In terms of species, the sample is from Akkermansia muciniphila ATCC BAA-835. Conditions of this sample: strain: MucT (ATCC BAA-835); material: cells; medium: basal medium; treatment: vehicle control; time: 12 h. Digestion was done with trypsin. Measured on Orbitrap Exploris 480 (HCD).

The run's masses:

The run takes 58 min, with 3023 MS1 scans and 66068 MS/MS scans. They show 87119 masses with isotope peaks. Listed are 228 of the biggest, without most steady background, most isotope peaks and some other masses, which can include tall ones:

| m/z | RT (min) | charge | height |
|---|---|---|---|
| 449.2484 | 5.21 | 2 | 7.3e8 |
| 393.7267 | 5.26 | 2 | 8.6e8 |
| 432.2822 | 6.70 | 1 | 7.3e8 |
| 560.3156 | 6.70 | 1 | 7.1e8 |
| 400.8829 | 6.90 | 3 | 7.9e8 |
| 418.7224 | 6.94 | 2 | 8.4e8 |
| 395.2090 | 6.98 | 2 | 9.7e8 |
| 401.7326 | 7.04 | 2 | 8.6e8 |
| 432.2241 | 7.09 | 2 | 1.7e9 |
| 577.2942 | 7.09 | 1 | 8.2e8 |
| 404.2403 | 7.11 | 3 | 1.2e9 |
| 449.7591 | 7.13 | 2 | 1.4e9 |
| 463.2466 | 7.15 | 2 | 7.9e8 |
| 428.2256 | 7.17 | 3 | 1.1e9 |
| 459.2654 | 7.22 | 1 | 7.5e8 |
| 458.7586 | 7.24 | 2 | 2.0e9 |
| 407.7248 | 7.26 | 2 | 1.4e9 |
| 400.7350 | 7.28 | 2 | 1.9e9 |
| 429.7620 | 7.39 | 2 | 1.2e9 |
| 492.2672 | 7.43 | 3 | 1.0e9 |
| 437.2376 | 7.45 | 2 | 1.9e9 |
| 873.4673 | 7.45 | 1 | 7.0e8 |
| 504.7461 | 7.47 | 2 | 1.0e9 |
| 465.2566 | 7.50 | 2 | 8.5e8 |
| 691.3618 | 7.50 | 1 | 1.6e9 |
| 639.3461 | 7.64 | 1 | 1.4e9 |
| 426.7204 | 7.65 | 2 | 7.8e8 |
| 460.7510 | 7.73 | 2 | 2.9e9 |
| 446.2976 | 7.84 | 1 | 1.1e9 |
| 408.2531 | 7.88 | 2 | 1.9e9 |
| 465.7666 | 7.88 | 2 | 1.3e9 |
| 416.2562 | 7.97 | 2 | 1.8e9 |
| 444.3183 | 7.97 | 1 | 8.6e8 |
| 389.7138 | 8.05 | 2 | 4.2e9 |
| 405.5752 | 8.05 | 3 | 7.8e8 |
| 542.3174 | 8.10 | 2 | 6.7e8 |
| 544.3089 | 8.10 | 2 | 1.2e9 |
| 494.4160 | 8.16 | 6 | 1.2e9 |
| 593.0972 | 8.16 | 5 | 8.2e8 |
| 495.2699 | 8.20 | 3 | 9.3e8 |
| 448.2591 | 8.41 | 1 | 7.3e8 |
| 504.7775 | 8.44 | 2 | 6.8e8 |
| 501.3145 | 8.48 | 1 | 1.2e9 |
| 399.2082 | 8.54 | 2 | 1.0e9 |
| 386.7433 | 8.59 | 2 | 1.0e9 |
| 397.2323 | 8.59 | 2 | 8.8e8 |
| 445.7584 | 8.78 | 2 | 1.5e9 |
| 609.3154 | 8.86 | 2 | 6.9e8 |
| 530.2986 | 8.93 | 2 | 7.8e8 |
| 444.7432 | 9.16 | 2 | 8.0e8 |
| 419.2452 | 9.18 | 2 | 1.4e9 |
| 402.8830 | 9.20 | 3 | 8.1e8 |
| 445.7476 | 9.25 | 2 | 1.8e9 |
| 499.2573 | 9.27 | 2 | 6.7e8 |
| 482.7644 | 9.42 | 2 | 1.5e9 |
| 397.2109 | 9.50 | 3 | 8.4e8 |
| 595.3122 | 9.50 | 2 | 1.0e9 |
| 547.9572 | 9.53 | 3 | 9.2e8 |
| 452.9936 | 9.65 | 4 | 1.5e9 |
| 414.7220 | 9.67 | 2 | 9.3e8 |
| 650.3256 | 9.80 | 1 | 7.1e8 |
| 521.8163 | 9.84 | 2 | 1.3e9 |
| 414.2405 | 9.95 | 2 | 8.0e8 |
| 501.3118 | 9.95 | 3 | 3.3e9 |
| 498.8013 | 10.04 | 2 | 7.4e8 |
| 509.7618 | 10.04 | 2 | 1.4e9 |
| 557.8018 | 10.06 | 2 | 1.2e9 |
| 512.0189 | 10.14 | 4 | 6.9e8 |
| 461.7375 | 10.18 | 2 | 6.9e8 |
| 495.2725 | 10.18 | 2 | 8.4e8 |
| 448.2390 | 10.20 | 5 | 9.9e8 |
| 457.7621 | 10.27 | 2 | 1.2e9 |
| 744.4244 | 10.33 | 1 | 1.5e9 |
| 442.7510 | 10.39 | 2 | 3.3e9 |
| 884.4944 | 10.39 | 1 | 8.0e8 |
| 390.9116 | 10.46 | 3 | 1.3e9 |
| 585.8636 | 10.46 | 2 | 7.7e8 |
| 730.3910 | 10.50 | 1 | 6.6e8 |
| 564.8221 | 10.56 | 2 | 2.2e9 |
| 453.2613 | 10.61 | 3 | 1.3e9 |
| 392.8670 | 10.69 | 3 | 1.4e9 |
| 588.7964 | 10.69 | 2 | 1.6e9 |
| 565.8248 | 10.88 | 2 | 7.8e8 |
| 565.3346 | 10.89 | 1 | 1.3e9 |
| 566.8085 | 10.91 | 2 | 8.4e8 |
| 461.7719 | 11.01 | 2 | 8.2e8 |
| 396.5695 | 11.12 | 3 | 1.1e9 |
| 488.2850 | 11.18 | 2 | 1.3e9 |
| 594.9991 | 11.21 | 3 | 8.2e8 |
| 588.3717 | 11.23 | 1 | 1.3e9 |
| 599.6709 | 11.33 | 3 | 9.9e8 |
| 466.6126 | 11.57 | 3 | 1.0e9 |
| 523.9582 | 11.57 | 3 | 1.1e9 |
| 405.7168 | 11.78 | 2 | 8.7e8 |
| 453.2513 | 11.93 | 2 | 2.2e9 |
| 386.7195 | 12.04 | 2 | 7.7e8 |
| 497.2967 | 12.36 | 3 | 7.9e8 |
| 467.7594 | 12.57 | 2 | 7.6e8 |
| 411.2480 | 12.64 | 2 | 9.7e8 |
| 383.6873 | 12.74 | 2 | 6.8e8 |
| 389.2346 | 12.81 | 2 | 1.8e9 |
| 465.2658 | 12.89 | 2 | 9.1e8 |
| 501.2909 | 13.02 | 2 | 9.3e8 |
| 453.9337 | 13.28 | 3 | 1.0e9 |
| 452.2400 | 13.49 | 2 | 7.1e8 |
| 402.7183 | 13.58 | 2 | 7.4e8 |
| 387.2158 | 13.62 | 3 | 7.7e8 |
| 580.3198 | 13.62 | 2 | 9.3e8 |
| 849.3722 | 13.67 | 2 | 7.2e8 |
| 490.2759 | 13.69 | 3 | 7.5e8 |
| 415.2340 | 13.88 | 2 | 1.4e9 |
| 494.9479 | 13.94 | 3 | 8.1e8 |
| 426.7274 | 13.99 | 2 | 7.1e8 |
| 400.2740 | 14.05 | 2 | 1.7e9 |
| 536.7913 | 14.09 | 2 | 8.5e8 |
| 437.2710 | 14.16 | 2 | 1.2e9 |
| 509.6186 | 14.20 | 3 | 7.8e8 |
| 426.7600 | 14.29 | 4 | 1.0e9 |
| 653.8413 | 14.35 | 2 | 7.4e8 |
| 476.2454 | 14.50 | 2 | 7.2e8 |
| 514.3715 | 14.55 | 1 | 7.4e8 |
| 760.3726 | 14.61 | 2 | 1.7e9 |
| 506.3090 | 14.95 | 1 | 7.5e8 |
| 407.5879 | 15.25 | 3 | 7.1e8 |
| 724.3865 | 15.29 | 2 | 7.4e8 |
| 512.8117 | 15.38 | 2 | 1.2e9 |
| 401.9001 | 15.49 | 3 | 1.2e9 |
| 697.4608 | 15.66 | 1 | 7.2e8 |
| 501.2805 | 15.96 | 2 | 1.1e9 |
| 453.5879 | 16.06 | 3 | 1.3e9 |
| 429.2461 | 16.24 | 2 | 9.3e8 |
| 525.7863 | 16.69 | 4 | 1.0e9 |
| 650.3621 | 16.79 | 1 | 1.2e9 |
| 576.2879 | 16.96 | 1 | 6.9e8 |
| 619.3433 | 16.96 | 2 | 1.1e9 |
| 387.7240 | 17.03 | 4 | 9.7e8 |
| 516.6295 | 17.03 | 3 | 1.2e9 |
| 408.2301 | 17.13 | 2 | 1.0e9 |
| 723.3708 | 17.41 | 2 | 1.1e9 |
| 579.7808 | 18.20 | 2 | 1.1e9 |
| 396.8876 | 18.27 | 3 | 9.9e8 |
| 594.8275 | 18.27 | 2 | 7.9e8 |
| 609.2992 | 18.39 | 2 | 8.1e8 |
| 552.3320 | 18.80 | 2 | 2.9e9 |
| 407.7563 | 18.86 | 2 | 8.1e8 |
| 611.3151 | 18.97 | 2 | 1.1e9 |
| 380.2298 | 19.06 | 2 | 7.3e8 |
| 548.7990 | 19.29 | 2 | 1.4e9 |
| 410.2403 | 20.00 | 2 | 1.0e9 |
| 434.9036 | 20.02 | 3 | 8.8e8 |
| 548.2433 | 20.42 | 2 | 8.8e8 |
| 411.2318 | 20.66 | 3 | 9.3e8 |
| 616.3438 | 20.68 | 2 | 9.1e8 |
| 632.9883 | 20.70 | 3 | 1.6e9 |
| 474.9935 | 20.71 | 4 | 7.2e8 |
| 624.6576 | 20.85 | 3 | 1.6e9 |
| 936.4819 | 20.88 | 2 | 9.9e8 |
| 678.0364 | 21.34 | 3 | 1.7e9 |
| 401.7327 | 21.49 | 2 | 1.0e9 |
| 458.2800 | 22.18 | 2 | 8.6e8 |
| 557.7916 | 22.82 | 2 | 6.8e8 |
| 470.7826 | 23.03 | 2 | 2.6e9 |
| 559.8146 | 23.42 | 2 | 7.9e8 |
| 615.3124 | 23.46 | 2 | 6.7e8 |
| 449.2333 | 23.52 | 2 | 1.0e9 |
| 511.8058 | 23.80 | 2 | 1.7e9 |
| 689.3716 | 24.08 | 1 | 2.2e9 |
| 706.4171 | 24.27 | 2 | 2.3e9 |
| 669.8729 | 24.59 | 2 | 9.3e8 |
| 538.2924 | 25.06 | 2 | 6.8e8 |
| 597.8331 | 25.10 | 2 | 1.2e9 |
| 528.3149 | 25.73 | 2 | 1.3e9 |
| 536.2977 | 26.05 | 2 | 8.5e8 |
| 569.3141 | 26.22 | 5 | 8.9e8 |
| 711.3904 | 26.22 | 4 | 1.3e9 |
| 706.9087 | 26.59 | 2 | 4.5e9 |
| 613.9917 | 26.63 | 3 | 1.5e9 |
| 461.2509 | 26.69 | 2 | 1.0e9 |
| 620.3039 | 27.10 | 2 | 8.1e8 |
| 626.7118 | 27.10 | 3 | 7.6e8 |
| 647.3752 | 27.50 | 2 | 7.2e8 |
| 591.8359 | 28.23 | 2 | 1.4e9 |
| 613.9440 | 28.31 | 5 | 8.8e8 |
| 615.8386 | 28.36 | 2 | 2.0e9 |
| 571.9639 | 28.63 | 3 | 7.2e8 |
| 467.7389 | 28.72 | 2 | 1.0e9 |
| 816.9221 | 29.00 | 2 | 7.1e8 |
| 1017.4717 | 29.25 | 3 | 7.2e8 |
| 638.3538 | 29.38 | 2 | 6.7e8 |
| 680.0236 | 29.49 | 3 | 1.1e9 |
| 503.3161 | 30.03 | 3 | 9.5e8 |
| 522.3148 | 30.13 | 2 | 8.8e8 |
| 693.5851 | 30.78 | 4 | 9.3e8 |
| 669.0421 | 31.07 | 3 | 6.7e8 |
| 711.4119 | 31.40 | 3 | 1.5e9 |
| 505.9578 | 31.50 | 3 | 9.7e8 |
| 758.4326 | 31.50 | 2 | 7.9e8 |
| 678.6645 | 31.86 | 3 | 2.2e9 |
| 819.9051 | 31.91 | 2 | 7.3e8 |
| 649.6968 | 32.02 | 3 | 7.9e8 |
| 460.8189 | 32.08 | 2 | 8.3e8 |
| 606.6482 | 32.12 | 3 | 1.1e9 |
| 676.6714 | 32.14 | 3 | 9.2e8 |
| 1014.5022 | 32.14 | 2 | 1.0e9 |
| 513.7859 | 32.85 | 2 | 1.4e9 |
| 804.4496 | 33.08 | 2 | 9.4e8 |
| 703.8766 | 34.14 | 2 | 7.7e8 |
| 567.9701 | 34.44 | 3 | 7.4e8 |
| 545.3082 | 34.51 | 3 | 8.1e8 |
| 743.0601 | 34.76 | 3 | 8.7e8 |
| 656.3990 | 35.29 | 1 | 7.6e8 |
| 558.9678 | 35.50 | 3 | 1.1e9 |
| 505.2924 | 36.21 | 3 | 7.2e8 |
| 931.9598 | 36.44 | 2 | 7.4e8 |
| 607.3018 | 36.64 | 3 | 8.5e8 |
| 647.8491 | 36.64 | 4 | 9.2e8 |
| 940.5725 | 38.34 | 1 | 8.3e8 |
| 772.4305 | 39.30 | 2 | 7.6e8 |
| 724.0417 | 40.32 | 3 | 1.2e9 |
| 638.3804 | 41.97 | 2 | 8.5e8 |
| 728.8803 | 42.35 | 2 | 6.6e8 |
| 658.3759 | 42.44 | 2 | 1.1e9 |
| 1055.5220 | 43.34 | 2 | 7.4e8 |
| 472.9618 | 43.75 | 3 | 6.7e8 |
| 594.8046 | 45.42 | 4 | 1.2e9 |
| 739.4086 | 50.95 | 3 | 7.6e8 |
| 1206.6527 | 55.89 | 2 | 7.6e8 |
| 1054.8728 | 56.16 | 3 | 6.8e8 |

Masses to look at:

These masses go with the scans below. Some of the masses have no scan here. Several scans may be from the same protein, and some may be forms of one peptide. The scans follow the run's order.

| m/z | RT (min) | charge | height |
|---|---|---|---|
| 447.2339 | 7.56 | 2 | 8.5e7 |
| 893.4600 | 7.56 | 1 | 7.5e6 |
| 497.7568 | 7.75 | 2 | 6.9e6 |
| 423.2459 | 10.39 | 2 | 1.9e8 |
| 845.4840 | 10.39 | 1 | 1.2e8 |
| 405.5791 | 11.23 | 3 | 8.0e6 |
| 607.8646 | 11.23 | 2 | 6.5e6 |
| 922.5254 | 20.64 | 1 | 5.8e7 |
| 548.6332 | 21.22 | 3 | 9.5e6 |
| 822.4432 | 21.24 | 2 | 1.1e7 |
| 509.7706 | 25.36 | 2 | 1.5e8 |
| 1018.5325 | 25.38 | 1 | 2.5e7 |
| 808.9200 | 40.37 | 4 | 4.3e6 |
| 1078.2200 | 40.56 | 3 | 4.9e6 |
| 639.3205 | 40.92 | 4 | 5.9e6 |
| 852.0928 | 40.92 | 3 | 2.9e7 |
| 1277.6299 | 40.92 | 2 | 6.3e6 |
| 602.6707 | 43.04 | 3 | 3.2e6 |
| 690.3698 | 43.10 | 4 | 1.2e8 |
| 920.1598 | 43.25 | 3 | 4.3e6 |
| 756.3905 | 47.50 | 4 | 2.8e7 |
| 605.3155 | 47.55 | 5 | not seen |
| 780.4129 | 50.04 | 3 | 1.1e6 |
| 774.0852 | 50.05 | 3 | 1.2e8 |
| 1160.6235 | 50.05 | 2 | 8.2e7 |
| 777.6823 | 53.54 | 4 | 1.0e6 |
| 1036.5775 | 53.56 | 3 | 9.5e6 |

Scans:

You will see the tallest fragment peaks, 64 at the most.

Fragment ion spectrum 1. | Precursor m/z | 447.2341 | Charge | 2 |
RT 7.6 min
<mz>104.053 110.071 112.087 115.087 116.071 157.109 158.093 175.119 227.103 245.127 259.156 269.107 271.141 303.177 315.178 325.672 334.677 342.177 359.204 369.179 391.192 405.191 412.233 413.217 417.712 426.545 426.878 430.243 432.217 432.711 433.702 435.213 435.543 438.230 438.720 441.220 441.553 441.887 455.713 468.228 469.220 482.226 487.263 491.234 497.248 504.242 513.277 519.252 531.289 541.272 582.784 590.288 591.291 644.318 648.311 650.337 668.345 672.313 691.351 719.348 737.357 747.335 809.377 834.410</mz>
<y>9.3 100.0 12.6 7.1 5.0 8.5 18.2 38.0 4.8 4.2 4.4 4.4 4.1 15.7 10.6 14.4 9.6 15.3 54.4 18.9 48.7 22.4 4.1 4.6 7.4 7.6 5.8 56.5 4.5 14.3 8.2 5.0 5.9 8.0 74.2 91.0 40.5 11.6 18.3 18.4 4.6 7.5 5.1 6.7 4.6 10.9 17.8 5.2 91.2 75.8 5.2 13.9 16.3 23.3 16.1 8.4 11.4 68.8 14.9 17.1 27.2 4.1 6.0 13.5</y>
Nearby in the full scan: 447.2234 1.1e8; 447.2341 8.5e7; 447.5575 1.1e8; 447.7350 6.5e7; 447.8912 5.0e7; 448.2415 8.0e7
Identified fragments: y1 (175.119), y3 (303.177), y4 (432.217), y5 (519.252), y6 (590.288), y7 (737.357), y7²⁺ (369.179), b5 (591.291), b6 (648.311), b7 (719.348), y1-H2O (157.109), y1-NH3 (158.093), a7 (691.351), precursor-H2O²⁺ (438.230), precursor-NH3²⁺ (438.720), R-NH3 immonium (112.087)
Top hit: RFASEGAR - 99%
From: 3-oxoacyl-[acyl-carrier-protein] reductase (Amuc_0994, B2UQT7)
Likely interfering peptide: TGRPEMHTAPSR, charge 3, m/z 447.22; its peaks: b3 (315.178), y3 (359.204), b4 (412.233), y4 (430.243), y5 (531.289), b5 (541.272), y6 (668.345), b6 (672.313), b7 (809.377)

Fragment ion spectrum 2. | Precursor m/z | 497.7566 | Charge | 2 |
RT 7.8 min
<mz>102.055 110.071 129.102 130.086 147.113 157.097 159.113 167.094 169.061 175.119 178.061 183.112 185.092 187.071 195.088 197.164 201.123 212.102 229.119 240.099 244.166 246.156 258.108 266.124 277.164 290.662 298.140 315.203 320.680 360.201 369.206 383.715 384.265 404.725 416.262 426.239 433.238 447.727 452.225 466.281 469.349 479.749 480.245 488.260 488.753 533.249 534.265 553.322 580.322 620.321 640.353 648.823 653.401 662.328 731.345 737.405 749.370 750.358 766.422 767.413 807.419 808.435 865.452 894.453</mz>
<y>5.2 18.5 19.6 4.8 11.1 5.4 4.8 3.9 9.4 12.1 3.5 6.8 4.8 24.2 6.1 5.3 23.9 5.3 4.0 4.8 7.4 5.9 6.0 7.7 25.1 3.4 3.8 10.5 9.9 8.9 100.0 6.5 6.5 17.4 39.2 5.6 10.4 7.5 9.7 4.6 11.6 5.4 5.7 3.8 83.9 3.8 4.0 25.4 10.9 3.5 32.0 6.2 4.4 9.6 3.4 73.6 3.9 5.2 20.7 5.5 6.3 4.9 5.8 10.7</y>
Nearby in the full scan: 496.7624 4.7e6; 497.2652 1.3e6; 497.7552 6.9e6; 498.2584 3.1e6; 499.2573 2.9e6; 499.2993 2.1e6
Identified fragments: y1 (175.119), y2 (246.156), y4 (416.262), y5 (553.322), y5²⁺ (277.164), y6 (640.353), y6²⁺ (320.680), y7 (737.405), y7²⁺ (369.206), y8 (808.435), y8²⁺ (404.725), y9²⁺ (433.238), b2 (187.071), b3 (258.108), y7-H2O²⁺ (360.201), b2-H2O (169.061), b3-H2O (240.099), b8-H2O (731.345), a1 (102.055), precursor-H2O²⁺ (488.753), int(PS-CO) (157.097), int(HG-CO) (167.094), int(PS) (185.092), int(HG) (195.088), H immonium (110.071)
Top hit: EGAPSHGIAR - 99%
From: Putative glucose-6-phosphate 1-epimerase (Amuc_1261, B2URK1)

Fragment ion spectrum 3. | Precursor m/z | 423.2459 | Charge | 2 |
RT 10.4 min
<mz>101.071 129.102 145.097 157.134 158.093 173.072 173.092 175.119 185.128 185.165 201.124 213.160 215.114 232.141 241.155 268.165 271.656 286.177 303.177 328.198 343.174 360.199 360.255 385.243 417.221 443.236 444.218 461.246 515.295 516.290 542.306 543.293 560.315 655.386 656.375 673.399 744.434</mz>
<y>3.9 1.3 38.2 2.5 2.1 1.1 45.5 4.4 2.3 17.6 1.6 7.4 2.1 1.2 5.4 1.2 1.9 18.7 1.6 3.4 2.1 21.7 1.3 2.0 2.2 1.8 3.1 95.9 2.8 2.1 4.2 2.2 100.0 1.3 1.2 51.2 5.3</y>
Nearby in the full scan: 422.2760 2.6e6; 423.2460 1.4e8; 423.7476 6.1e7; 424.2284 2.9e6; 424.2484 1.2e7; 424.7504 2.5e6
Identified fragments: y1 (175.119), y2 (232.141), y3 (303.177), y4 (360.199), y5 (461.246), y6 (560.315), y7 (673.399), y8 (744.434), b2 (173.092), b3 (286.177), b4 (385.243), y1-NH3 (158.093), y2-NH3 (215.114), y4-NH3 (343.174), y5-H2O (443.236), y5-NH3 (444.218), y6-H2O (542.306), y6-NH3 (543.293), y6-H2O²⁺ (271.656), y7-H2O (655.386), y7-NH3 (656.375), y7-H2O²⁺ (328.198), b3-H2O (268.165), a2 (145.097), int(AI-CO) (157.134), int(AI) (185.128), int(IV-CO) (185.165), int(VT) (201.124), int(IV) (213.160)
Top hit: TAIVTGAGR - 99%
From: 3-oxoacyl-[acyl-carrier-protein] reductase (Amuc_0994, B2UQT7)

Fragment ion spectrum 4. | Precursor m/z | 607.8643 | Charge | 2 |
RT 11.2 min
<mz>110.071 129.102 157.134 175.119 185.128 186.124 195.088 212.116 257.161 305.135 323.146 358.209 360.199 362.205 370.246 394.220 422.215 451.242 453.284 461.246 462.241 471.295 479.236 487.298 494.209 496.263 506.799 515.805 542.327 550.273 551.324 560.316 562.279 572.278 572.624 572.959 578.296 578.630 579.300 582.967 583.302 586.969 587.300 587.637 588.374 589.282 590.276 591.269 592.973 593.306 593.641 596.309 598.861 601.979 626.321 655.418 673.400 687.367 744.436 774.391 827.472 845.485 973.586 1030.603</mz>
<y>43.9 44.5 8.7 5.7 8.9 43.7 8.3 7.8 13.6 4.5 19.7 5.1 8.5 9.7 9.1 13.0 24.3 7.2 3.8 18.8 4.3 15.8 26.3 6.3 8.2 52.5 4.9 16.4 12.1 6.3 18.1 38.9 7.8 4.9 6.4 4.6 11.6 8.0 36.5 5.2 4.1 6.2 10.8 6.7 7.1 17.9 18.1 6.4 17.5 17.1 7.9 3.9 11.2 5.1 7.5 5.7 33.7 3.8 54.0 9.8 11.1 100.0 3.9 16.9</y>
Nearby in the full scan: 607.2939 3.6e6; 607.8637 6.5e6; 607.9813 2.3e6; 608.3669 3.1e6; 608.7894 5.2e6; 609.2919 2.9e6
Against scan 3, the neutral mass is about 369.24 Da heavier. The peaks in common include that scan's y1, y4, y5, y6, y7 and y8. Moved by the same mass: scan 3's b2 to 542.327 (b6 here), b3 to 655.418 (b7 here).
Identified fragments: y1 (175.119), y4 (360.199), y5 (461.246), y6 (560.316), y7 (673.400), y8 (744.436), y9 (845.485), y10 (973.586), y10²⁺ (487.298), y11 (1030.603), y11²⁺ (515.805), y12²⁺ (551.324), b2 (185.128), b4 (370.246), b5 (471.295), b6 (542.327), b7 (655.418), y9-H2O (827.472), y11-H2O²⁺ (506.799), b5-H2O (453.284), a2 (157.134), precursor-H2O²⁺ (598.861), int(GK) (186.124), int(AGK) (257.161), int(AGKT) (358.209)
Top hit: LAGKTAIVTGAGR - 99%
From: 3-oxoacyl-[acyl-carrier-protein] reductase (Amuc_0994, B2UQT7)

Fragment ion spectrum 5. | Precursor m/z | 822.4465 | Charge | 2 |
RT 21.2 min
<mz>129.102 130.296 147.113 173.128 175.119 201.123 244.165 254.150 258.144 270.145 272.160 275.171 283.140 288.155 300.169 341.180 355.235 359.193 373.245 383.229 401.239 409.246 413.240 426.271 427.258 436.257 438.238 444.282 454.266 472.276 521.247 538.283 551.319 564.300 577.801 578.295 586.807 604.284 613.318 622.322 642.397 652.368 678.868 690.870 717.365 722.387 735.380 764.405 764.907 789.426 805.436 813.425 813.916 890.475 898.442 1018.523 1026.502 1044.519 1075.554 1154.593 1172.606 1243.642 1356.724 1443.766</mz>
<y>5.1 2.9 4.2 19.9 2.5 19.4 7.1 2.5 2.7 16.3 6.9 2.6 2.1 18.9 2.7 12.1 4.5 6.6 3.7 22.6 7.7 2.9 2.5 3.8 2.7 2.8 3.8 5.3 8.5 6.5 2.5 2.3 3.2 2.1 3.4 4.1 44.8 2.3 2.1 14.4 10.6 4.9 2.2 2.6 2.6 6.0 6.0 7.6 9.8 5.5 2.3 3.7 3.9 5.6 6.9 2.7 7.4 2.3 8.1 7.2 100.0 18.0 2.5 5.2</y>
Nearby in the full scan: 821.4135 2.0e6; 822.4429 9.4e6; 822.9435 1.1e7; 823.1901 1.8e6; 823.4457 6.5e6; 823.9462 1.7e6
Identified fragments: y1 (147.113), y2 (275.171), y3 (438.238), y4 (551.319), y5 (652.368), y6 (789.426), y7 (890.475), y8 (1018.523), y9 (1075.554), y9²⁺ (538.283), y10 (1172.606), y10²⁺ (586.807), y11 (1243.642), y11²⁺ (622.322), y12 (1356.724), y12²⁺ (678.868), y13 (1443.766), y13²⁺ (722.387), b2 (201.123), b3 (288.155), b4 (401.239), b5 (472.276), y1-H2O (129.102), y2-NH3 (258.144), y10-H2O (1154.593), y10-H2O²⁺ (577.801), y10-NH3²⁺ (578.295), y11-H2O²⁺ (613.318), b3-H2O (270.145), b4-H2O (383.229), b5-H2O (454.266), a2 (173.128), a4 (373.245), a5 (444.282), int(SLA-H2O) (254.150), int(SLA) (272.160), int(PGQ) (283.140), int(PGQTH) (521.247)
Top hit: SISLAPGQTHTLYQK - 99%
From: Putative glucose-6-phosphate 1-epimerase (Amuc_1261, B2URK1)

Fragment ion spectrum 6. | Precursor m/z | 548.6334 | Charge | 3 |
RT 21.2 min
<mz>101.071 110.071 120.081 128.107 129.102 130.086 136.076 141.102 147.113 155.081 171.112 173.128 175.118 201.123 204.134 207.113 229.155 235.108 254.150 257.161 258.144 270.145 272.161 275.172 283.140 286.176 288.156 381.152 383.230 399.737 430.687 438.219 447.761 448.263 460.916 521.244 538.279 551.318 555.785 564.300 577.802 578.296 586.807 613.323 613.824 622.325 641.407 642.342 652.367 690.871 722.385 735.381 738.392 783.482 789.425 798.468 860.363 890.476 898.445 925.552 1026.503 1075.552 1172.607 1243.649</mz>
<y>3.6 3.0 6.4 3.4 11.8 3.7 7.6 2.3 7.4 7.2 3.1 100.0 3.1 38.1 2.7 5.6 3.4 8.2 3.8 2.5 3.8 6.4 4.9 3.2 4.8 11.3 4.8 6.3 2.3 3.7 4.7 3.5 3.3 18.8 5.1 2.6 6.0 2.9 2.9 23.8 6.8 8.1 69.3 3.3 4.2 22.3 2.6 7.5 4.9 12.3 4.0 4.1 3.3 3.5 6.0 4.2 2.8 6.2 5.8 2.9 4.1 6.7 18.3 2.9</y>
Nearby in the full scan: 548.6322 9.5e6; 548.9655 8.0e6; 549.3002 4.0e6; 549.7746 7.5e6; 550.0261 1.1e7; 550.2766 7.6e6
The same neutral mass as scan 5, in a different charge state and at about the same time. Shared peaks include scan 5's y7, y9, y9²⁺, y10, y10²⁺, y11, y11²⁺ and y13²⁺.
Identified fragments: y1 (147.113), y2 (275.172), y4 (551.318), y5 (652.367), y6 (789.425), y7 (890.476), y9 (1075.552), y9²⁺ (538.279), y10 (1172.607), y10²⁺ (586.807), y11 (1243.649), y11²⁺ (622.325), y13²⁺ (722.385), b2 (201.123), b3 (288.156), y1-H2O (129.102), y1-NH3 (130.086), y2-H2O (257.161), y2-NH3 (258.144), y10-H2O²⁺ (577.802), y10-NH3²⁺ (578.296), y11-H2O²⁺ (613.323), b3-H2O (270.145), b4-H2O (383.230), a2 (173.128), int(PG) (155.081), int(SLA-H2O) (254.150), int(SLA) (272.161), int(PGQ) (283.140), int(PGQTH) (521.244), Q immonium (101.071), H immonium (110.071), Y immonium (136.076), y11-H2O²⁺+i (613.824)
Top hit: SISLAPGQTHTLYQK - 99%
From: Putative glucose-6-phosphate 1-epimerase (Amuc_1261, B2URK1)

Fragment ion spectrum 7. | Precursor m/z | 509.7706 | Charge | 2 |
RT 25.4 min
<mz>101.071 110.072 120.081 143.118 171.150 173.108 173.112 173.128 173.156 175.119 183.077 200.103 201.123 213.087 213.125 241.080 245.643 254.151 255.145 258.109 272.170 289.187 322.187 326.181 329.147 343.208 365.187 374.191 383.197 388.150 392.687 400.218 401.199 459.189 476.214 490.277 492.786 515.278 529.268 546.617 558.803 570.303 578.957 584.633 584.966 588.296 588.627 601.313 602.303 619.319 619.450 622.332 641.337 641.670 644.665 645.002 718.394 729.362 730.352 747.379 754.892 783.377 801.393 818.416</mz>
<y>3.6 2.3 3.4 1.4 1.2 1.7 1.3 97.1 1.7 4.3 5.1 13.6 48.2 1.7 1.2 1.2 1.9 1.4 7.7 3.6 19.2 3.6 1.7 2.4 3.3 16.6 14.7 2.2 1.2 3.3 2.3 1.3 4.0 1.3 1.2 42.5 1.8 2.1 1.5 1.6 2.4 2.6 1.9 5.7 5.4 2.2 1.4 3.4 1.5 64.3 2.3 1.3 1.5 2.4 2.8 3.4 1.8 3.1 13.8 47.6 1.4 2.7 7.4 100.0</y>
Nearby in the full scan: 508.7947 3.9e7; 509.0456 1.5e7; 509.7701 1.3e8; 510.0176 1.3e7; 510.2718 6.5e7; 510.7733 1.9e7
Identified fragments: y1 (175.119), y2 (272.170), y3 (343.208), y4 (490.277), y4²⁺ (245.643), y5 (619.319), y6²⁺ (374.191), y7 (818.416), b2 (201.123), b4 (400.218), b5 (529.268), y2-NH3 (255.145), y3-NH3 (326.181), y5-H2O (601.313), y6-H2O²⁺ (365.187), y7-NH3 (801.393), y7-NH3²⁺ (401.199), b3-H2O (254.151), b4-NH3 (383.197), b7-H2O (729.362), a2 (173.128), int(AQ) (200.103), int(QE) (258.109), int(AQE) (329.147), int(AQEF) (476.214), Q immonium (101.071), F immonium (120.081)
Top hit: SLAQEFAPR - 99%
From: 3-oxoacyl-[acyl-carrier-protein] reductase (Amuc_0994, B2UQT7)

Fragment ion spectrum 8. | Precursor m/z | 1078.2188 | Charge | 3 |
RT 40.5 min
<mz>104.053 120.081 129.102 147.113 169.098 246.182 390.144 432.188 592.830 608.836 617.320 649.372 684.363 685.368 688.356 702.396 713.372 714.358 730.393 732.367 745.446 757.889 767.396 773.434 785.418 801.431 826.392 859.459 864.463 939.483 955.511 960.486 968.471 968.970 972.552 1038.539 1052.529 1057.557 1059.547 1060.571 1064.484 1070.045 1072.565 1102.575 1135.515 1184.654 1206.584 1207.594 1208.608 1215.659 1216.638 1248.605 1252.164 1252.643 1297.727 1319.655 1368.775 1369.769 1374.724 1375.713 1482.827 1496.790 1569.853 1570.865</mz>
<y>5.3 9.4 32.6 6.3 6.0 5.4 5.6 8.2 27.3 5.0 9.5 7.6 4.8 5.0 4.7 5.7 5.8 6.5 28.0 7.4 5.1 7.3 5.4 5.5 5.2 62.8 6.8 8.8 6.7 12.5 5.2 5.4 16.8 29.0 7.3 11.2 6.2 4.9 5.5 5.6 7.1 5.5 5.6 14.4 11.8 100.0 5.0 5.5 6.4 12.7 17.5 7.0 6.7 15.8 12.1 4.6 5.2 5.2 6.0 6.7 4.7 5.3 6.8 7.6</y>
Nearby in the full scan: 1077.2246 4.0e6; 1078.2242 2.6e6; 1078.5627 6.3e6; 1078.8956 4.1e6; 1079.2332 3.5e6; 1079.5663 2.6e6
Identified fragments: y1 (147.113), y2 (246.182), y6 (745.446), y10 (1184.654), y10²⁺ (592.830), y11²⁺ (649.372), y12 (1368.775), y13 (1482.827), y14 (1569.853), b7 (730.393), b8 (801.431), b10 (955.511), b11 (1102.575), b12 (1215.659), b19²⁺ (968.471), y1-H2O (129.102), b7-NH3 (713.372), b15-H2O²⁺ (757.889), a7 (702.396), a8 (773.434), int(AP) (169.098), int(TCNA) (390.144), M immonium (104.053), F immonium (120.081), b19²⁺+i (968.970), y12+i (1369.769), y14+i (1570.865)
Top hit: KVTCNAIAPGFISTEMSNAIPDNLKEEIVK - 90%
From: 3-oxoacyl-[acyl-carrier-protein] reductase (Amuc_0994, B2UQT7)

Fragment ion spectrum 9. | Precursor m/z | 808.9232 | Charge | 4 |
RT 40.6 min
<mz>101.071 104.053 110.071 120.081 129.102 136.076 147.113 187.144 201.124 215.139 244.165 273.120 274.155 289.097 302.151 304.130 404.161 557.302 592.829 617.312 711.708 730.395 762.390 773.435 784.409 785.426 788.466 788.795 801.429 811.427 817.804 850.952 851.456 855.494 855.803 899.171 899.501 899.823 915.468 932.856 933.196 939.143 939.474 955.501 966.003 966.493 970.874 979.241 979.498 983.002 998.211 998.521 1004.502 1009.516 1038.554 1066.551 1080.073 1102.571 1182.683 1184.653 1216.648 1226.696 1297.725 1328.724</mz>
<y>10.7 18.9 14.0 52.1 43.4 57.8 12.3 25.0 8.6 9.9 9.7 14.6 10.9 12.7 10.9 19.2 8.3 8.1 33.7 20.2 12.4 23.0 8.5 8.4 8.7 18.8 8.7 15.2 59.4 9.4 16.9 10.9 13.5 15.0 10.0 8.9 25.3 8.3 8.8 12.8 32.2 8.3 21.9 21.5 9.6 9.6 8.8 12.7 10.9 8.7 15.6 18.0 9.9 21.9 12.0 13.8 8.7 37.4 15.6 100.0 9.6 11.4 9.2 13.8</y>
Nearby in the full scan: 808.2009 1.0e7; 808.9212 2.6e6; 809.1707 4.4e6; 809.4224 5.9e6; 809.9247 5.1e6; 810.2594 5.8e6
Same neutral mass as scan 8, at another charge and at about the same time. The peaks in common include that scan's b7, b8, b10, b11, y1, y10 and y10²⁺.
Identified fragments: y1 (147.113), y10 (1184.653), y10²⁺ (592.829), y11 (1297.725), y14²⁺ (785.426), y15²⁺ (850.952), y16²⁺ (915.468), y17²⁺ (966.003), y18²⁺ (1009.516), y22³⁺ (811.427), b6 (617.312), b7 (730.395), b8 (801.429), b10 (955.501), b11 (1102.571), y1-H2O (129.102), b8-NH3 (784.409), a8 (773.435), int(VT) (201.124), int(SNA) (273.120), int(CNA) (289.097), int(PGF) (302.151), int(MSNA) (404.161), M immonium (104.053), F immonium (120.081), y15²⁺+i (851.456)
Top hit: KVTCNAIAPGFISTEMSNAIPDNLKEEIVK - 90%
From: 3-oxoacyl-[acyl-carrier-protein] reductase (Amuc_0994, B2UQT7)

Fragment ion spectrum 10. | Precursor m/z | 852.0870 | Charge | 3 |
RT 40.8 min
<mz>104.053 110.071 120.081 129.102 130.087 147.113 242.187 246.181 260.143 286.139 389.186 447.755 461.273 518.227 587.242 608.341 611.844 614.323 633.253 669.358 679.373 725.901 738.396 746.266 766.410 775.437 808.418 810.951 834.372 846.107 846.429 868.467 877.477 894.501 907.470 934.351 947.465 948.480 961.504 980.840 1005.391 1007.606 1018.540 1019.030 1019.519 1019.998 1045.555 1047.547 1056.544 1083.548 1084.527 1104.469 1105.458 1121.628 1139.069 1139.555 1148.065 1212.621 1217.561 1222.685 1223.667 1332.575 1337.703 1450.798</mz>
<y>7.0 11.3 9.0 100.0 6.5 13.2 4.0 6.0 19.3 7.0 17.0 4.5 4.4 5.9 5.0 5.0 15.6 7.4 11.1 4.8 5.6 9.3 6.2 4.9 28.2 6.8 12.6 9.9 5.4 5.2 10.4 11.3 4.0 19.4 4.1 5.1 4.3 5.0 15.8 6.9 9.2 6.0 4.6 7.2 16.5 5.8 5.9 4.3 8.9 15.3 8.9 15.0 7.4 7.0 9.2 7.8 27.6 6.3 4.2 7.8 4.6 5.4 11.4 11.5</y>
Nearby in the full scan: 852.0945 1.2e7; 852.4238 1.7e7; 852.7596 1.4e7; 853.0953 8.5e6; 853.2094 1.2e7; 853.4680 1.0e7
Identified fragments: y1 (147.113), y2 (246.181), y4 (461.273), y5 (608.341), y6 (679.373), y7 (766.410), y8 (894.501), y8²⁺ (447.755), y9 (1007.606), y10 (1121.628), y11 (1222.685), y11²⁺ (611.844), y12 (1337.703), y12²⁺ (669.358), y13 (1450.798), y13²⁺ (725.901), y14²⁺ (775.437), y15²⁺ (810.951), y16²⁺ (868.467), y17²⁺ (961.504), y18²⁺ (1019.030), y19²⁺ (1083.548), y20²⁺ (1148.065), b2 (260.143), b3 (389.186), b4 (518.227), b5 (633.253), b7 (934.351), b8 (1005.391), b9 (1104.469), b10 (1217.561), b11 (1332.575), y1-H2O (129.102), y1-NH3 (130.087), y8-NH3 (877.477), y20-H2O²⁺ (1139.069), y20-NH3²⁺ (1139.555), int(LK) (242.187), int(DAV) (286.139), M immonium (104.053), F immonium (120.081)
Top hit: MKEEDWDAVLDTNLKSAFNTVK - 99%
From: 3-oxoacyl-[acyl-carrier-protein] reductase (Amuc_0994, B2UQT7)

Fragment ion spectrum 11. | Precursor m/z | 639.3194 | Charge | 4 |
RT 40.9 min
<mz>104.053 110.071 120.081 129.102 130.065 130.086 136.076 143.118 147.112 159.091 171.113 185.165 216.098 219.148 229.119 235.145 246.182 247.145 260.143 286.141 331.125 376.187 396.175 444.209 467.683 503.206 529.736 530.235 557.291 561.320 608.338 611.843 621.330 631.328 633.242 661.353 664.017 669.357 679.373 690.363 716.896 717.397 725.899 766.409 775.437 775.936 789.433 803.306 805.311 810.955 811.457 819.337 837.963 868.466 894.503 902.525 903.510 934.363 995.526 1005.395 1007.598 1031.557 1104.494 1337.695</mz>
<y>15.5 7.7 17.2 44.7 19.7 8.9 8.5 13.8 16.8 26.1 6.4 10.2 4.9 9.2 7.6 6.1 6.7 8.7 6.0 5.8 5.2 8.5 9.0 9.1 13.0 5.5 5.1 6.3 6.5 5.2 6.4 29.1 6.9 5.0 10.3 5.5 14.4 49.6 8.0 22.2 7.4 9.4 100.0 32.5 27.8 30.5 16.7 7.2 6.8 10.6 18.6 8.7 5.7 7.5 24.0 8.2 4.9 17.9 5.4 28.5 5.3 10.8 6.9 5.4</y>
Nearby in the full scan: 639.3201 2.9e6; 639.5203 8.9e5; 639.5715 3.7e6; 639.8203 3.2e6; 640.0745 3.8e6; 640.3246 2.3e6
Same neutral mass as scan 10, at another charge and at about the same time. Recurring here: that scan's y9, y11²⁺, y12, y12²⁺, y13²⁺, y14²⁺, y15²⁺ and y16²⁺.
Identified fragments: y1 (147.112), y2 (246.182), y5 (608.338), y6 (679.373), y7 (766.409), y8 (894.503), y9 (1007.598), y10²⁺ (561.320), y11²⁺ (611.843), y12 (1337.695), y12²⁺ (669.357), y13²⁺ (725.899), y14²⁺ (775.437), y15²⁺ (810.955), y16²⁺ (868.466), b2 (260.143), b5 (633.242), b6 (819.337), b7 (934.363), b7²⁺ (467.683), b8 (1005.395), b8²⁺ (503.206), y1-H2O (129.102), y1-NH3 (130.086), y13-H2O²⁺ (716.896), y13-NH3²⁺ (717.397), int(AV-CO) (143.118), int(AV) (171.113), int(TN) (216.098), int(LD) (229.119), int(DAV) (286.141), int(DTN) (331.125), int(LDTN) (444.209), M immonium (104.053), F immonium (120.081), W immonium (159.091), y14²⁺+i (775.936), y15²⁺+i (811.457)
Top hit: MKEEDWDAVLDTNLKSAFNTVK - 99%
From: 3-oxoacyl-[acyl-carrier-protein] reductase (Amuc_0994, B2UQT7)

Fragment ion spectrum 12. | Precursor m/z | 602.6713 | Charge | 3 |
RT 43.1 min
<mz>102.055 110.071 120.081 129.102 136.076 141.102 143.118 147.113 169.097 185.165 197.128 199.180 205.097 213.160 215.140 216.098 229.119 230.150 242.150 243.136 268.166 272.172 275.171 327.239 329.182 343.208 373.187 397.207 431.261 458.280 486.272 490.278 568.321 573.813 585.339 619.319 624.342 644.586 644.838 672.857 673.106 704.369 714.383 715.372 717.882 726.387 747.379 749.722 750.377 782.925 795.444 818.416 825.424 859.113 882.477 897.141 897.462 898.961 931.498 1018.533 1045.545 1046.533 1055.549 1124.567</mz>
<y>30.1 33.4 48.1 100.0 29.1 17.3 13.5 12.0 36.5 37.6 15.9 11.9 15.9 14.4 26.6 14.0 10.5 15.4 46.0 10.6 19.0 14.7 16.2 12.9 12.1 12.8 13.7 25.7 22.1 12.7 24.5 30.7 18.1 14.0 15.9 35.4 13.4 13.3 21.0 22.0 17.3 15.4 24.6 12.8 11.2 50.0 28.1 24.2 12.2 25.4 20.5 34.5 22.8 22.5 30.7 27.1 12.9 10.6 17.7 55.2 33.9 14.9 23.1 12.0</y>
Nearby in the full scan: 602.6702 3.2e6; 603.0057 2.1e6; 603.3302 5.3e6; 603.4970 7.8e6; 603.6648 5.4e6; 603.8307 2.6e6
Relative to scan 7, this peptide measures about 787.47 Da heavier. Shared peaks include that scan's y2, y3, y4, y5 and y7.
Identified fragments: y2 (272.172), y3 (343.208), y4 (490.278), y5 (619.319), y6 (747.379), y7 (818.416), y8 (931.498), y9 (1018.533), y10²⁺ (573.813), y11²⁺ (624.342), y13²⁺ (726.387), y14²⁺ (782.925), b3 (242.150), b12-H2O²⁺ (585.339), E immonium (102.055), F immonium (120.081)
Top hit: AGLIGFTKSLAQEFAPR - 99%
From: 3-oxoacyl-[acyl-carrier-protein] reductase (Amuc_0994, B2UQT7)

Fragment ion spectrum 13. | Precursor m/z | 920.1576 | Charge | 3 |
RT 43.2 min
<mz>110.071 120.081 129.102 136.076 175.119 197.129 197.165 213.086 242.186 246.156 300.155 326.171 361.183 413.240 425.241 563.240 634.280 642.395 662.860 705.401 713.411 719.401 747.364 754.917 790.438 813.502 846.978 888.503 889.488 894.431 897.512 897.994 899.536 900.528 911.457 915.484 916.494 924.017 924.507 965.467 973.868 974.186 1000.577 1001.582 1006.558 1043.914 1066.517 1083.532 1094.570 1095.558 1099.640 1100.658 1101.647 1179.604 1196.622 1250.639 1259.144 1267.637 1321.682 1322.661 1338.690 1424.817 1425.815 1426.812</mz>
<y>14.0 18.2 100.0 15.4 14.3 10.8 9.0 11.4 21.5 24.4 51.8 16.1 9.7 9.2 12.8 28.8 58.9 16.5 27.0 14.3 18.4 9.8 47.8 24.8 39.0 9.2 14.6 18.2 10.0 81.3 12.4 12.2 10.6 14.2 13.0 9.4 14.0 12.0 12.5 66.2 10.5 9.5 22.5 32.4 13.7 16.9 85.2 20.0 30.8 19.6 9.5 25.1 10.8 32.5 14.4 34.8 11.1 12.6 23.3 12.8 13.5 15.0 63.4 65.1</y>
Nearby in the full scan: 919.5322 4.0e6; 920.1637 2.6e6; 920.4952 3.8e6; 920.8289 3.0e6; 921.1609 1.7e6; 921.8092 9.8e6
Identified fragments: y1 (175.119), y2 (246.156), y3 (361.183), y5 (563.240), y6 (634.280), y7 (747.364), y8 (894.431), y9 (965.467), y10 (1066.517), y11 (1179.604), y12 (1250.639), y13 (1321.682), y24²⁺ (1259.144), b2 (242.186), b12²⁺ (662.860), b13²⁺ (719.401), b14²⁺ (754.917), b15²⁺ (790.438), b16²⁺ (846.978), b19²⁺ (1006.558), b17-H2O²⁺ (888.503), b18-H2O²⁺ (924.017), b18-NH3²⁺ (924.507), F immonium (120.081)
Top hit: KIPLKEQGSVEDIAALTAFLASDDAR - 99%
From: 3-oxoacyl-[acyl-carrier-protein] reductase (Amuc_0994, B2UQT7)
Likely interfering peptide: ADIIPDIVTSGLPTVAVR, charge 2, m/z 919.03; its peaks: b3 (300.155), b4 (413.240), y6 (642.395), y9 (899.536), y10 (1000.577), y11 (1099.640), y14 (1424.817)

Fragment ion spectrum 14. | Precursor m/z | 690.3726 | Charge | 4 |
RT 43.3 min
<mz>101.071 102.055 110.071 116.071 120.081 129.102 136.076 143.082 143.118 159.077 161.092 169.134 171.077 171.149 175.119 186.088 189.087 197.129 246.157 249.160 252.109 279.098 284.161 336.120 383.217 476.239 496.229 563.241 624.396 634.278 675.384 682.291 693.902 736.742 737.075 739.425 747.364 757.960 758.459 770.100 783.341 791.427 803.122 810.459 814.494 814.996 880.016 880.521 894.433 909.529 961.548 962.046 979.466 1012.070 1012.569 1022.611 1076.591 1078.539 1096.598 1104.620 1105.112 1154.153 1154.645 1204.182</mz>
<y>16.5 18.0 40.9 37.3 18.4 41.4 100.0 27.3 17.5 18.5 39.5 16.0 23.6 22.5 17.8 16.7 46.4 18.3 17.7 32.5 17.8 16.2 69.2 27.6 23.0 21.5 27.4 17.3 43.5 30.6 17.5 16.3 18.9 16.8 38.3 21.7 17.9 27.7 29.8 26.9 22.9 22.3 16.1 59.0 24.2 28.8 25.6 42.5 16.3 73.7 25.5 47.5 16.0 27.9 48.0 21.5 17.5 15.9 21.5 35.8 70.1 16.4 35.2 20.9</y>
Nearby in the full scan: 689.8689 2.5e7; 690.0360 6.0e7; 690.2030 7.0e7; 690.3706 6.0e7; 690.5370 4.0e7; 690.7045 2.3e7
The same neutral mass as scan 13, at another charge and at about the same time. Recurring here: that scan's y1, y2, y5, y6, y7 and y8.
Identified fragments: y1 (175.119), y2 (246.157), y5 (563.241), y6 (634.278), y7 (747.364), y8 (894.433), Q immonium (101.071), E immonium (102.055), F immonium (120.081)
Top hit: KIPLKEQGSVEDIAALTAFLASDDAR - 60%
From: 3-oxoacyl-[acyl-carrier-protein] reductase (Amuc_0994, B2UQT7), if the peptide is right

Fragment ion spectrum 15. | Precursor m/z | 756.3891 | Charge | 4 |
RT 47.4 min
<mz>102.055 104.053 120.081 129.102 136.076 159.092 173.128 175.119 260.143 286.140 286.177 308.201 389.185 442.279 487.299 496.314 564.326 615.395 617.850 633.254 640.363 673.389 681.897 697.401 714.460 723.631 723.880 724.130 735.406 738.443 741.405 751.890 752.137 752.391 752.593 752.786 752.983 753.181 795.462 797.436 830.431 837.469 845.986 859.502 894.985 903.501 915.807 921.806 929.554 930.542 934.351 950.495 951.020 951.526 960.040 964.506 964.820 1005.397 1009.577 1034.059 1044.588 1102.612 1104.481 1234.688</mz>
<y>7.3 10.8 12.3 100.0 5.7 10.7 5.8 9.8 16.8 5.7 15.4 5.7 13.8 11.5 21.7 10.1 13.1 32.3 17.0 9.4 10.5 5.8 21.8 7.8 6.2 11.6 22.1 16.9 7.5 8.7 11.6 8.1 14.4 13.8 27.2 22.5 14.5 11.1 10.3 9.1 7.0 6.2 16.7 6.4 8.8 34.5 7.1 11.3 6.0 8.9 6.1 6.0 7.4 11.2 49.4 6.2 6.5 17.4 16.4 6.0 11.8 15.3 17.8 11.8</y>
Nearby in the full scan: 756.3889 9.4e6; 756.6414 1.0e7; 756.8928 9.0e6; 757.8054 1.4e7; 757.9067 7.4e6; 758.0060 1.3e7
Against scan 11, the neutral mass is about 468.28 Da heavier. Recurring here: scan 11's b2, b5 and b8. Shifted by that mass, divided by the ion's charge: scan 11's y1 to 615.395 (y5 here), y2 to 714.460 (y6 here), y7 to 1234.688 (y11 here), y10²⁺ to 795.462 (y14²⁺ here), y11²⁺ to 845.986 (y15²⁺ here).
Identified fragments: y1 (175.119), y4 (487.299), y5 (615.395), y5²⁺ (308.201), y6 (714.460), y8 (929.554), y11 (1234.688), y11²⁺ (617.850), y12²⁺ (681.897), y13²⁺ (738.443), y14²⁺ (795.462), y15²⁺ (845.986), y15³⁺ (564.326), y16²⁺ (903.501), y17²⁺ (960.040), y17³⁺ (640.363), y18²⁺ (1009.577), y18³⁺ (673.389), y20²⁺ (1102.612), y20³⁺ (735.406), y21³⁺ (797.436), y24³⁺ (921.806), y25³⁺ (964.506), y25⁴⁺ (723.631), b2 (260.143), b3 (389.185), b5 (633.254), b8 (1005.397), y15-NH3²⁺ (837.469), y16-NH3²⁺ (894.985), y17-NH3²⁺ (951.526), precursor-H2O⁴⁺ (751.890), precursor-NH3⁴⁺ (752.137), int(DAV) (286.140), E immonium (102.055), M immonium (104.053), F immonium (120.081), W immonium (159.092), y25⁴⁺+i (723.880), y25⁴⁺+2i (724.130), precursor-NH3⁴⁺+i (752.391)
Top hit: MKEEDWDAVLDTNLKSAFNTVKALQR - 99%
From: 3-oxoacyl-[acyl-carrier-protein] reductase (Amuc_0994, B2UQT7)

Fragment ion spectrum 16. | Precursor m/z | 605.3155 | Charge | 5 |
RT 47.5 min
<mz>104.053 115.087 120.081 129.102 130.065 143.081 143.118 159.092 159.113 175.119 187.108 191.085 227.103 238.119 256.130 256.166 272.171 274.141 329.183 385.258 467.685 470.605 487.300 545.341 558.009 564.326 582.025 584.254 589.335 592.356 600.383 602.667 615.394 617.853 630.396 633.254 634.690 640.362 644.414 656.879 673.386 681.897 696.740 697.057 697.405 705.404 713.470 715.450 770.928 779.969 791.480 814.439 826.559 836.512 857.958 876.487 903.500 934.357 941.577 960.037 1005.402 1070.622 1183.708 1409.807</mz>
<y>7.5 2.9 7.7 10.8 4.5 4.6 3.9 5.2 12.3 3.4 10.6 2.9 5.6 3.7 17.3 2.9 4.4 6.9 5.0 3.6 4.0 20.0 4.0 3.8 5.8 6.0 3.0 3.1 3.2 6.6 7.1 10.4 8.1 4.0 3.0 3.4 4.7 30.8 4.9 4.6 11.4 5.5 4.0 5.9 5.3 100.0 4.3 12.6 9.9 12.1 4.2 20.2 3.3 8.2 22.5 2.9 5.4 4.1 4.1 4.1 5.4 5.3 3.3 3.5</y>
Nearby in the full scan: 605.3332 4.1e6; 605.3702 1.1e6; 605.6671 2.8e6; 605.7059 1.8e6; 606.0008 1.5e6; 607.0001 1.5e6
Same neutral mass as scan 15, at another charge and at about the same time. Recurring here: scan 15's y5, y11²⁺, y12²⁺, y15³⁺, y16²⁺, y17²⁺, y17³⁺ and y18³⁺.
Identified fragments: y1 (175.119), y4 (487.300), y5 (615.394), y11²⁺ (617.853), y12²⁺ (681.897), y15³⁺ (564.326), y16²⁺ (903.500), y16³⁺ (602.667), y17²⁺ (960.037), y17³⁺ (640.362), y18³⁺ (673.386), y19³⁺ (697.057), b5 (633.254), b7 (934.357), b7²⁺ (467.685), b8 (1005.402), int(TNL) (329.183), M immonium (104.053), F immonium (120.081), W immonium (159.092)
Top hit: MKEEDWDAVLDTNLKSAFNTVKALQR - 90%
From: 3-oxoacyl-[acyl-carrier-protein] reductase (Amuc_0994, B2UQT7)
Likely interfering peptide: VSSMPELEDLLSKLPR, charge 3, m/z 605.33; its peaks: b2 (187.108), y2 (272.171), b3 (274.141), y3 (385.258), y5 (600.383), y6 (713.470), y8 (941.577), y9 (1070.622), y10 (1183.708), y12 (1409.807)

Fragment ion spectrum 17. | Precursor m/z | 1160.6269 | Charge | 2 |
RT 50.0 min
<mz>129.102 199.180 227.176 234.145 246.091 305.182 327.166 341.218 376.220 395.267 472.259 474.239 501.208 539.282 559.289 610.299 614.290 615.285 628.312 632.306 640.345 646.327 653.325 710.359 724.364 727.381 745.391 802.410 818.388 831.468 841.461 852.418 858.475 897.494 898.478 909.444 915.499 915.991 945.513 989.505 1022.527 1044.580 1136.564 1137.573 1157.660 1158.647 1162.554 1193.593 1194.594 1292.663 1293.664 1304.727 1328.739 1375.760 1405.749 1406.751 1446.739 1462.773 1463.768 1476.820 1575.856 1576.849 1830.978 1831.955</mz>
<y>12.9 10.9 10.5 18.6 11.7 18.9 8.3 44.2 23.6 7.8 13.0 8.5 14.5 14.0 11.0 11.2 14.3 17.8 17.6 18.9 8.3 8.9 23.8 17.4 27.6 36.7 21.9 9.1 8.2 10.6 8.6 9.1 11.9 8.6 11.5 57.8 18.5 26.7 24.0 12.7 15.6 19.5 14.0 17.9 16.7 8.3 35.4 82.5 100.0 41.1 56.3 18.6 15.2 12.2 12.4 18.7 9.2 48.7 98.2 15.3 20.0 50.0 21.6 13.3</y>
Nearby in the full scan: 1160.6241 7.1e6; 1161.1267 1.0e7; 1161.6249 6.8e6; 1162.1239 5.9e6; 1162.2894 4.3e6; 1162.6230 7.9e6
Identified fragments: y2 (234.145), y3 (305.182), y4 (376.220), y5 (539.282), y6 (653.325), y7 (724.364), y8 (852.418), y9 (909.444), y10 (1022.527), y11 (1136.564), y12 (1193.593), y13 (1292.663), y14 (1405.749), y15 (1462.773), y16 (1575.856), b2 (227.176), b3 (341.218), b4 (472.259), b5 (559.289), b6 (646.327), b7 (745.391), b8 (858.475), b9 (915.499), y1-H2O (129.102), y19-H2O (1830.978), y19-NH3 (1831.955), y19-H2O²⁺ (915.991), b6-H2O (628.312), b7-H2O (727.381), b9-H2O (897.494), b9-NH3 (898.478), a2 (199.180), int(NM) (246.091), y11+i (1137.573), y12+i (1194.594), y13+i (1293.664), y14+i (1406.751)
Top hit: IINMSSVIGLVGNIGQANYAASK - 99%
From: 3-oxoacyl-[acyl-carrier-protein] reductase (Amuc_0994, B2UQT7)
Likely interfering peptide: SGISFPEGATAFLVNGNSSLVVR, charge 2, m/z 1161.61; its peaks: y8 (831.468), y9 (945.513), y10 (1044.580), y11 (1157.660), y12 (1304.727), y14 (1476.820)

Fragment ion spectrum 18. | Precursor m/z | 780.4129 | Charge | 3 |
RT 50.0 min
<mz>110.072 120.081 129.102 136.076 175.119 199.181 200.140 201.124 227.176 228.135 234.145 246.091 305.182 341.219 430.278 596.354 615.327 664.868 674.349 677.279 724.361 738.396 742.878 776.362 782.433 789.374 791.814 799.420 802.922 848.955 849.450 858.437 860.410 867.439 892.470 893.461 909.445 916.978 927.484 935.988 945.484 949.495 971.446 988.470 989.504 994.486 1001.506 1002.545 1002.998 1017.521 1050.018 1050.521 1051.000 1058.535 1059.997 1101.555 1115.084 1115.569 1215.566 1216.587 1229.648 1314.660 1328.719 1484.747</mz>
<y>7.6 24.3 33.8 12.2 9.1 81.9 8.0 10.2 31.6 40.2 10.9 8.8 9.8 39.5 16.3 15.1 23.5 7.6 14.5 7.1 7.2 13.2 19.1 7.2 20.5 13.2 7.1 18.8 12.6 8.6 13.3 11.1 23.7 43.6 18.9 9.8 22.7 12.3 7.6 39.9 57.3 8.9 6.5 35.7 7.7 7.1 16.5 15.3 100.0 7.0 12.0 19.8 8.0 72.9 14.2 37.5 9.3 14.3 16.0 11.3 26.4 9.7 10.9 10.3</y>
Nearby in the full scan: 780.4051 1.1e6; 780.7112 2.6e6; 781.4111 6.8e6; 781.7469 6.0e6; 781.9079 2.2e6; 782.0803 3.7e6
Identified fragments: y2 (234.145), y3 (305.182), y7 (724.361), y9 (909.445), b2 (227.176), b3 (341.219), y1-H2O (129.102), y19-NH3²⁺ (916.978), a2 (199.181), Y immonium (136.076)
Top hit: IINM[Oxidation]SSVIGLVGN[Deamidated]IGQANYAASK as its M+2 isotope - 40%
From: 3-oxoacyl-[acyl-carrier-protein] reductase (Amuc_0994, B2UQT7), if the peptide is right

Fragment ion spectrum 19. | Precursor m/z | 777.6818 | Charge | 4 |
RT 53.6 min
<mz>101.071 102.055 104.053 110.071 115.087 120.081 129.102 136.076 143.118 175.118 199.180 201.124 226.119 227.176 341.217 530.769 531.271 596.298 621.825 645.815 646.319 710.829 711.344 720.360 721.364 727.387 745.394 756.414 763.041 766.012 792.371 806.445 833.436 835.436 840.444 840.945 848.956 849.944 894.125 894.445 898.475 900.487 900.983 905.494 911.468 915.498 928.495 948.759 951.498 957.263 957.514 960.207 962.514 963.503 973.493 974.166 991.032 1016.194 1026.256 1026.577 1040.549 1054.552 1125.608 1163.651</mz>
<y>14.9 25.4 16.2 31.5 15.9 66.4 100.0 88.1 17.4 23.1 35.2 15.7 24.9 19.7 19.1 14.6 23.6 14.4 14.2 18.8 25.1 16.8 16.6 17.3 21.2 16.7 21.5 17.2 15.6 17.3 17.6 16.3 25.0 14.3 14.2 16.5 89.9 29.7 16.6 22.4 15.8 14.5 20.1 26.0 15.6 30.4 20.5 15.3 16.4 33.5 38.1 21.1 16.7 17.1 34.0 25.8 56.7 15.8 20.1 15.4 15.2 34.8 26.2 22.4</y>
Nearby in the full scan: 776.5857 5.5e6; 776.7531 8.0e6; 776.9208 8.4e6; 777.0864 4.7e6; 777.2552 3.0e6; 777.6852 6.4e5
Relative to scan 17, this peptide measures about 787.46 Da heavier. Shared peaks include scan 17's b2, b3, b6, b7 and b9.
Identified fragments: y15²⁺ (756.414), y17²⁺ (848.956), y18²⁺ (905.494), y19²⁺ (962.514), y20²⁺ (991.032), y21²⁺ (1040.549), y23²⁺ (1125.608), b2 (227.176), b3 (341.217), b6 (646.319), b7 (745.394), b9 (915.498), y1-H2O (129.102), y17-NH3²⁺ (840.444), b7-H2O (727.387), b9-NH3 (898.475), a2 (199.180), Q immonium (101.071), M immonium (104.053), F immonium (120.081), Y immonium (136.076), y17-NH3²⁺+i (840.945)
Top hit: IINMSSVIGLVGNIGQANYAASKAGLIGFTK - 90%
From: 3-oxoacyl-[acyl-carrier-protein] reductase (Amuc_0994, B2UQT7)

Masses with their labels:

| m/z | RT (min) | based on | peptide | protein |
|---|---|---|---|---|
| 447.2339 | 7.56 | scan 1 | RFASEGAR | 3-oxoacyl-[acyl-carrier-protein] reductase (B2UQT7) |
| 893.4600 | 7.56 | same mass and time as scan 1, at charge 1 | RFASEGAR | 3-oxoacyl-[acyl-carrier-protein] reductase (B2UQT7) |
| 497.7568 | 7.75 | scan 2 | EGAPSHGIAR | Putative glucose-6-phosphate 1-epimerase (B2URK1) |
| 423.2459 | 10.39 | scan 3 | TAIVTGAGR | 3-oxoacyl-[acyl-carrier-protein] reductase (B2UQT7) |
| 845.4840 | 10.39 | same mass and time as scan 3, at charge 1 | TAIVTGAGR | 3-oxoacyl-[acyl-carrier-protein] reductase (B2UQT7) |
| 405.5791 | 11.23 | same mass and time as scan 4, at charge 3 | LAGKTAIVTGAGR | 3-oxoacyl-[acyl-carrier-protein] reductase (B2UQT7) |
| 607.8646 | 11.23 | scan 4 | LAGKTAIVTGAGR | 3-oxoacyl-[acyl-carrier-protein] reductase (B2UQT7) |
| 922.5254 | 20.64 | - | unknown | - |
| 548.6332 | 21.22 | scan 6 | SISLAPGQTHTLYQK | Putative glucose-6-phosphate 1-epimerase (B2URK1) |
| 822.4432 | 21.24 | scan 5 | SISLAPGQTHTLYQK | Putative glucose-6-phosphate 1-epimerase (B2URK1) |
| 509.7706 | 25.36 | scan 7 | SLAQEFAPR | 3-oxoacyl-[acyl-carrier-protein] reductase (B2UQT7) |
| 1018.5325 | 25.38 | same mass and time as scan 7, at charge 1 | SLAQEFAPR | 3-oxoacyl-[acyl-carrier-protein] reductase (B2UQT7) |
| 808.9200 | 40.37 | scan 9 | KVTCNAIAPGFISTEMSNAIPDNLKEEIVK | 3-oxoacyl-[acyl-carrier-protein] reductase (B2UQT7) |
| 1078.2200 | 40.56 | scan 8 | KVTCNAIAPGFISTEMSNAIPDNLKEEIVK | 3-oxoacyl-[acyl-carrier-protein] reductase (B2UQT7) |
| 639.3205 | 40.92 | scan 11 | MKEEDWDAVLDTNLKSAFNTVK | 3-oxoacyl-[acyl-carrier-protein] reductase (B2UQT7) |
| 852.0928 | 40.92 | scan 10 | MKEEDWDAVLDTNLKSAFNTVK | 3-oxoacyl-[acyl-carrier-protein] reductase (B2UQT7) |
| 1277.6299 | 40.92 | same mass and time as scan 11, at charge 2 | MKEEDWDAVLDTNLKSAFNTVK | 3-oxoacyl-[acyl-carrier-protein] reductase (B2UQT7) |
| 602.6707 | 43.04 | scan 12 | AGLIGFTKSLAQEFAPR | 3-oxoacyl-[acyl-carrier-protein] reductase (B2UQT7) |
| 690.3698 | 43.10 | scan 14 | KIPLKEQGSVEDIAALTAFLASDDAR (uncertain) | 3-oxoacyl-[acyl-carrier-protein] reductase (B2UQT7), if the peptide is right |
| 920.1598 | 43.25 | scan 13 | KIPLKEQGSVEDIAALTAFLASDDAR | 3-oxoacyl-[acyl-carrier-protein] reductase (B2UQT7) |
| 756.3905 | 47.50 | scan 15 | MKEEDWDAVLDTNLKSAFNTVKALQR | 3-oxoacyl-[acyl-carrier-protein] reductase (B2UQT7) |
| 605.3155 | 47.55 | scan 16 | MKEEDWDAVLDTNLKSAFNTVKALQR | 3-oxoacyl-[acyl-carrier-protein] reductase (B2UQT7) |
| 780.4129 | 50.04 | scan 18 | IINM[Oxidation]SSVIGLVGN[Deamidated]IGQANYAASK as its M+2 isotope (only a guess) | 3-oxoacyl-[acyl-carrier-protein] reductase (B2UQT7), if the peptide is right |
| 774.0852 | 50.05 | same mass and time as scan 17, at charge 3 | IINMSSVIGLVGNIGQANYAASK | 3-oxoacyl-[acyl-carrier-protein] reductase (B2UQT7) |
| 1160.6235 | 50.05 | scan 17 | IINMSSVIGLVGNIGQANYAASK | 3-oxoacyl-[acyl-carrier-protein] reductase (B2UQT7) |
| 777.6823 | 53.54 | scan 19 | IINMSSVIGLVGNIGQANYAASKAGLIGFTK | 3-oxoacyl-[acyl-carrier-protein] reductase (B2UQT7) |
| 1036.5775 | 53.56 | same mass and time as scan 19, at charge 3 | IINMSSVIGLVGNIGQANYAASKAGLIGFTK | 3-oxoacyl-[acyl-carrier-protein] reductase (B2UQT7) |

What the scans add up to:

- Scans 1, 3, 4, 7, 8, 9, 10, 11, 12, 13, 15, 16, 17 and 19: 11 peptides of 3-oxoacyl-[acyl-carrier-protein] reductase (Amuc_0994, B2UQT7). These scans cover residues 4-16, 25-32, 103-128 and 138-233 of its 248 residues. Scans 14 and 18 may belong here too.
- Scans 2, 5 and 6: 2 peptides of Putative glucose-6-phosphate 1-epimerase (Amuc_1261, B2URK1). These scans cover residues 73-82 and 257-271 of its 284 residues.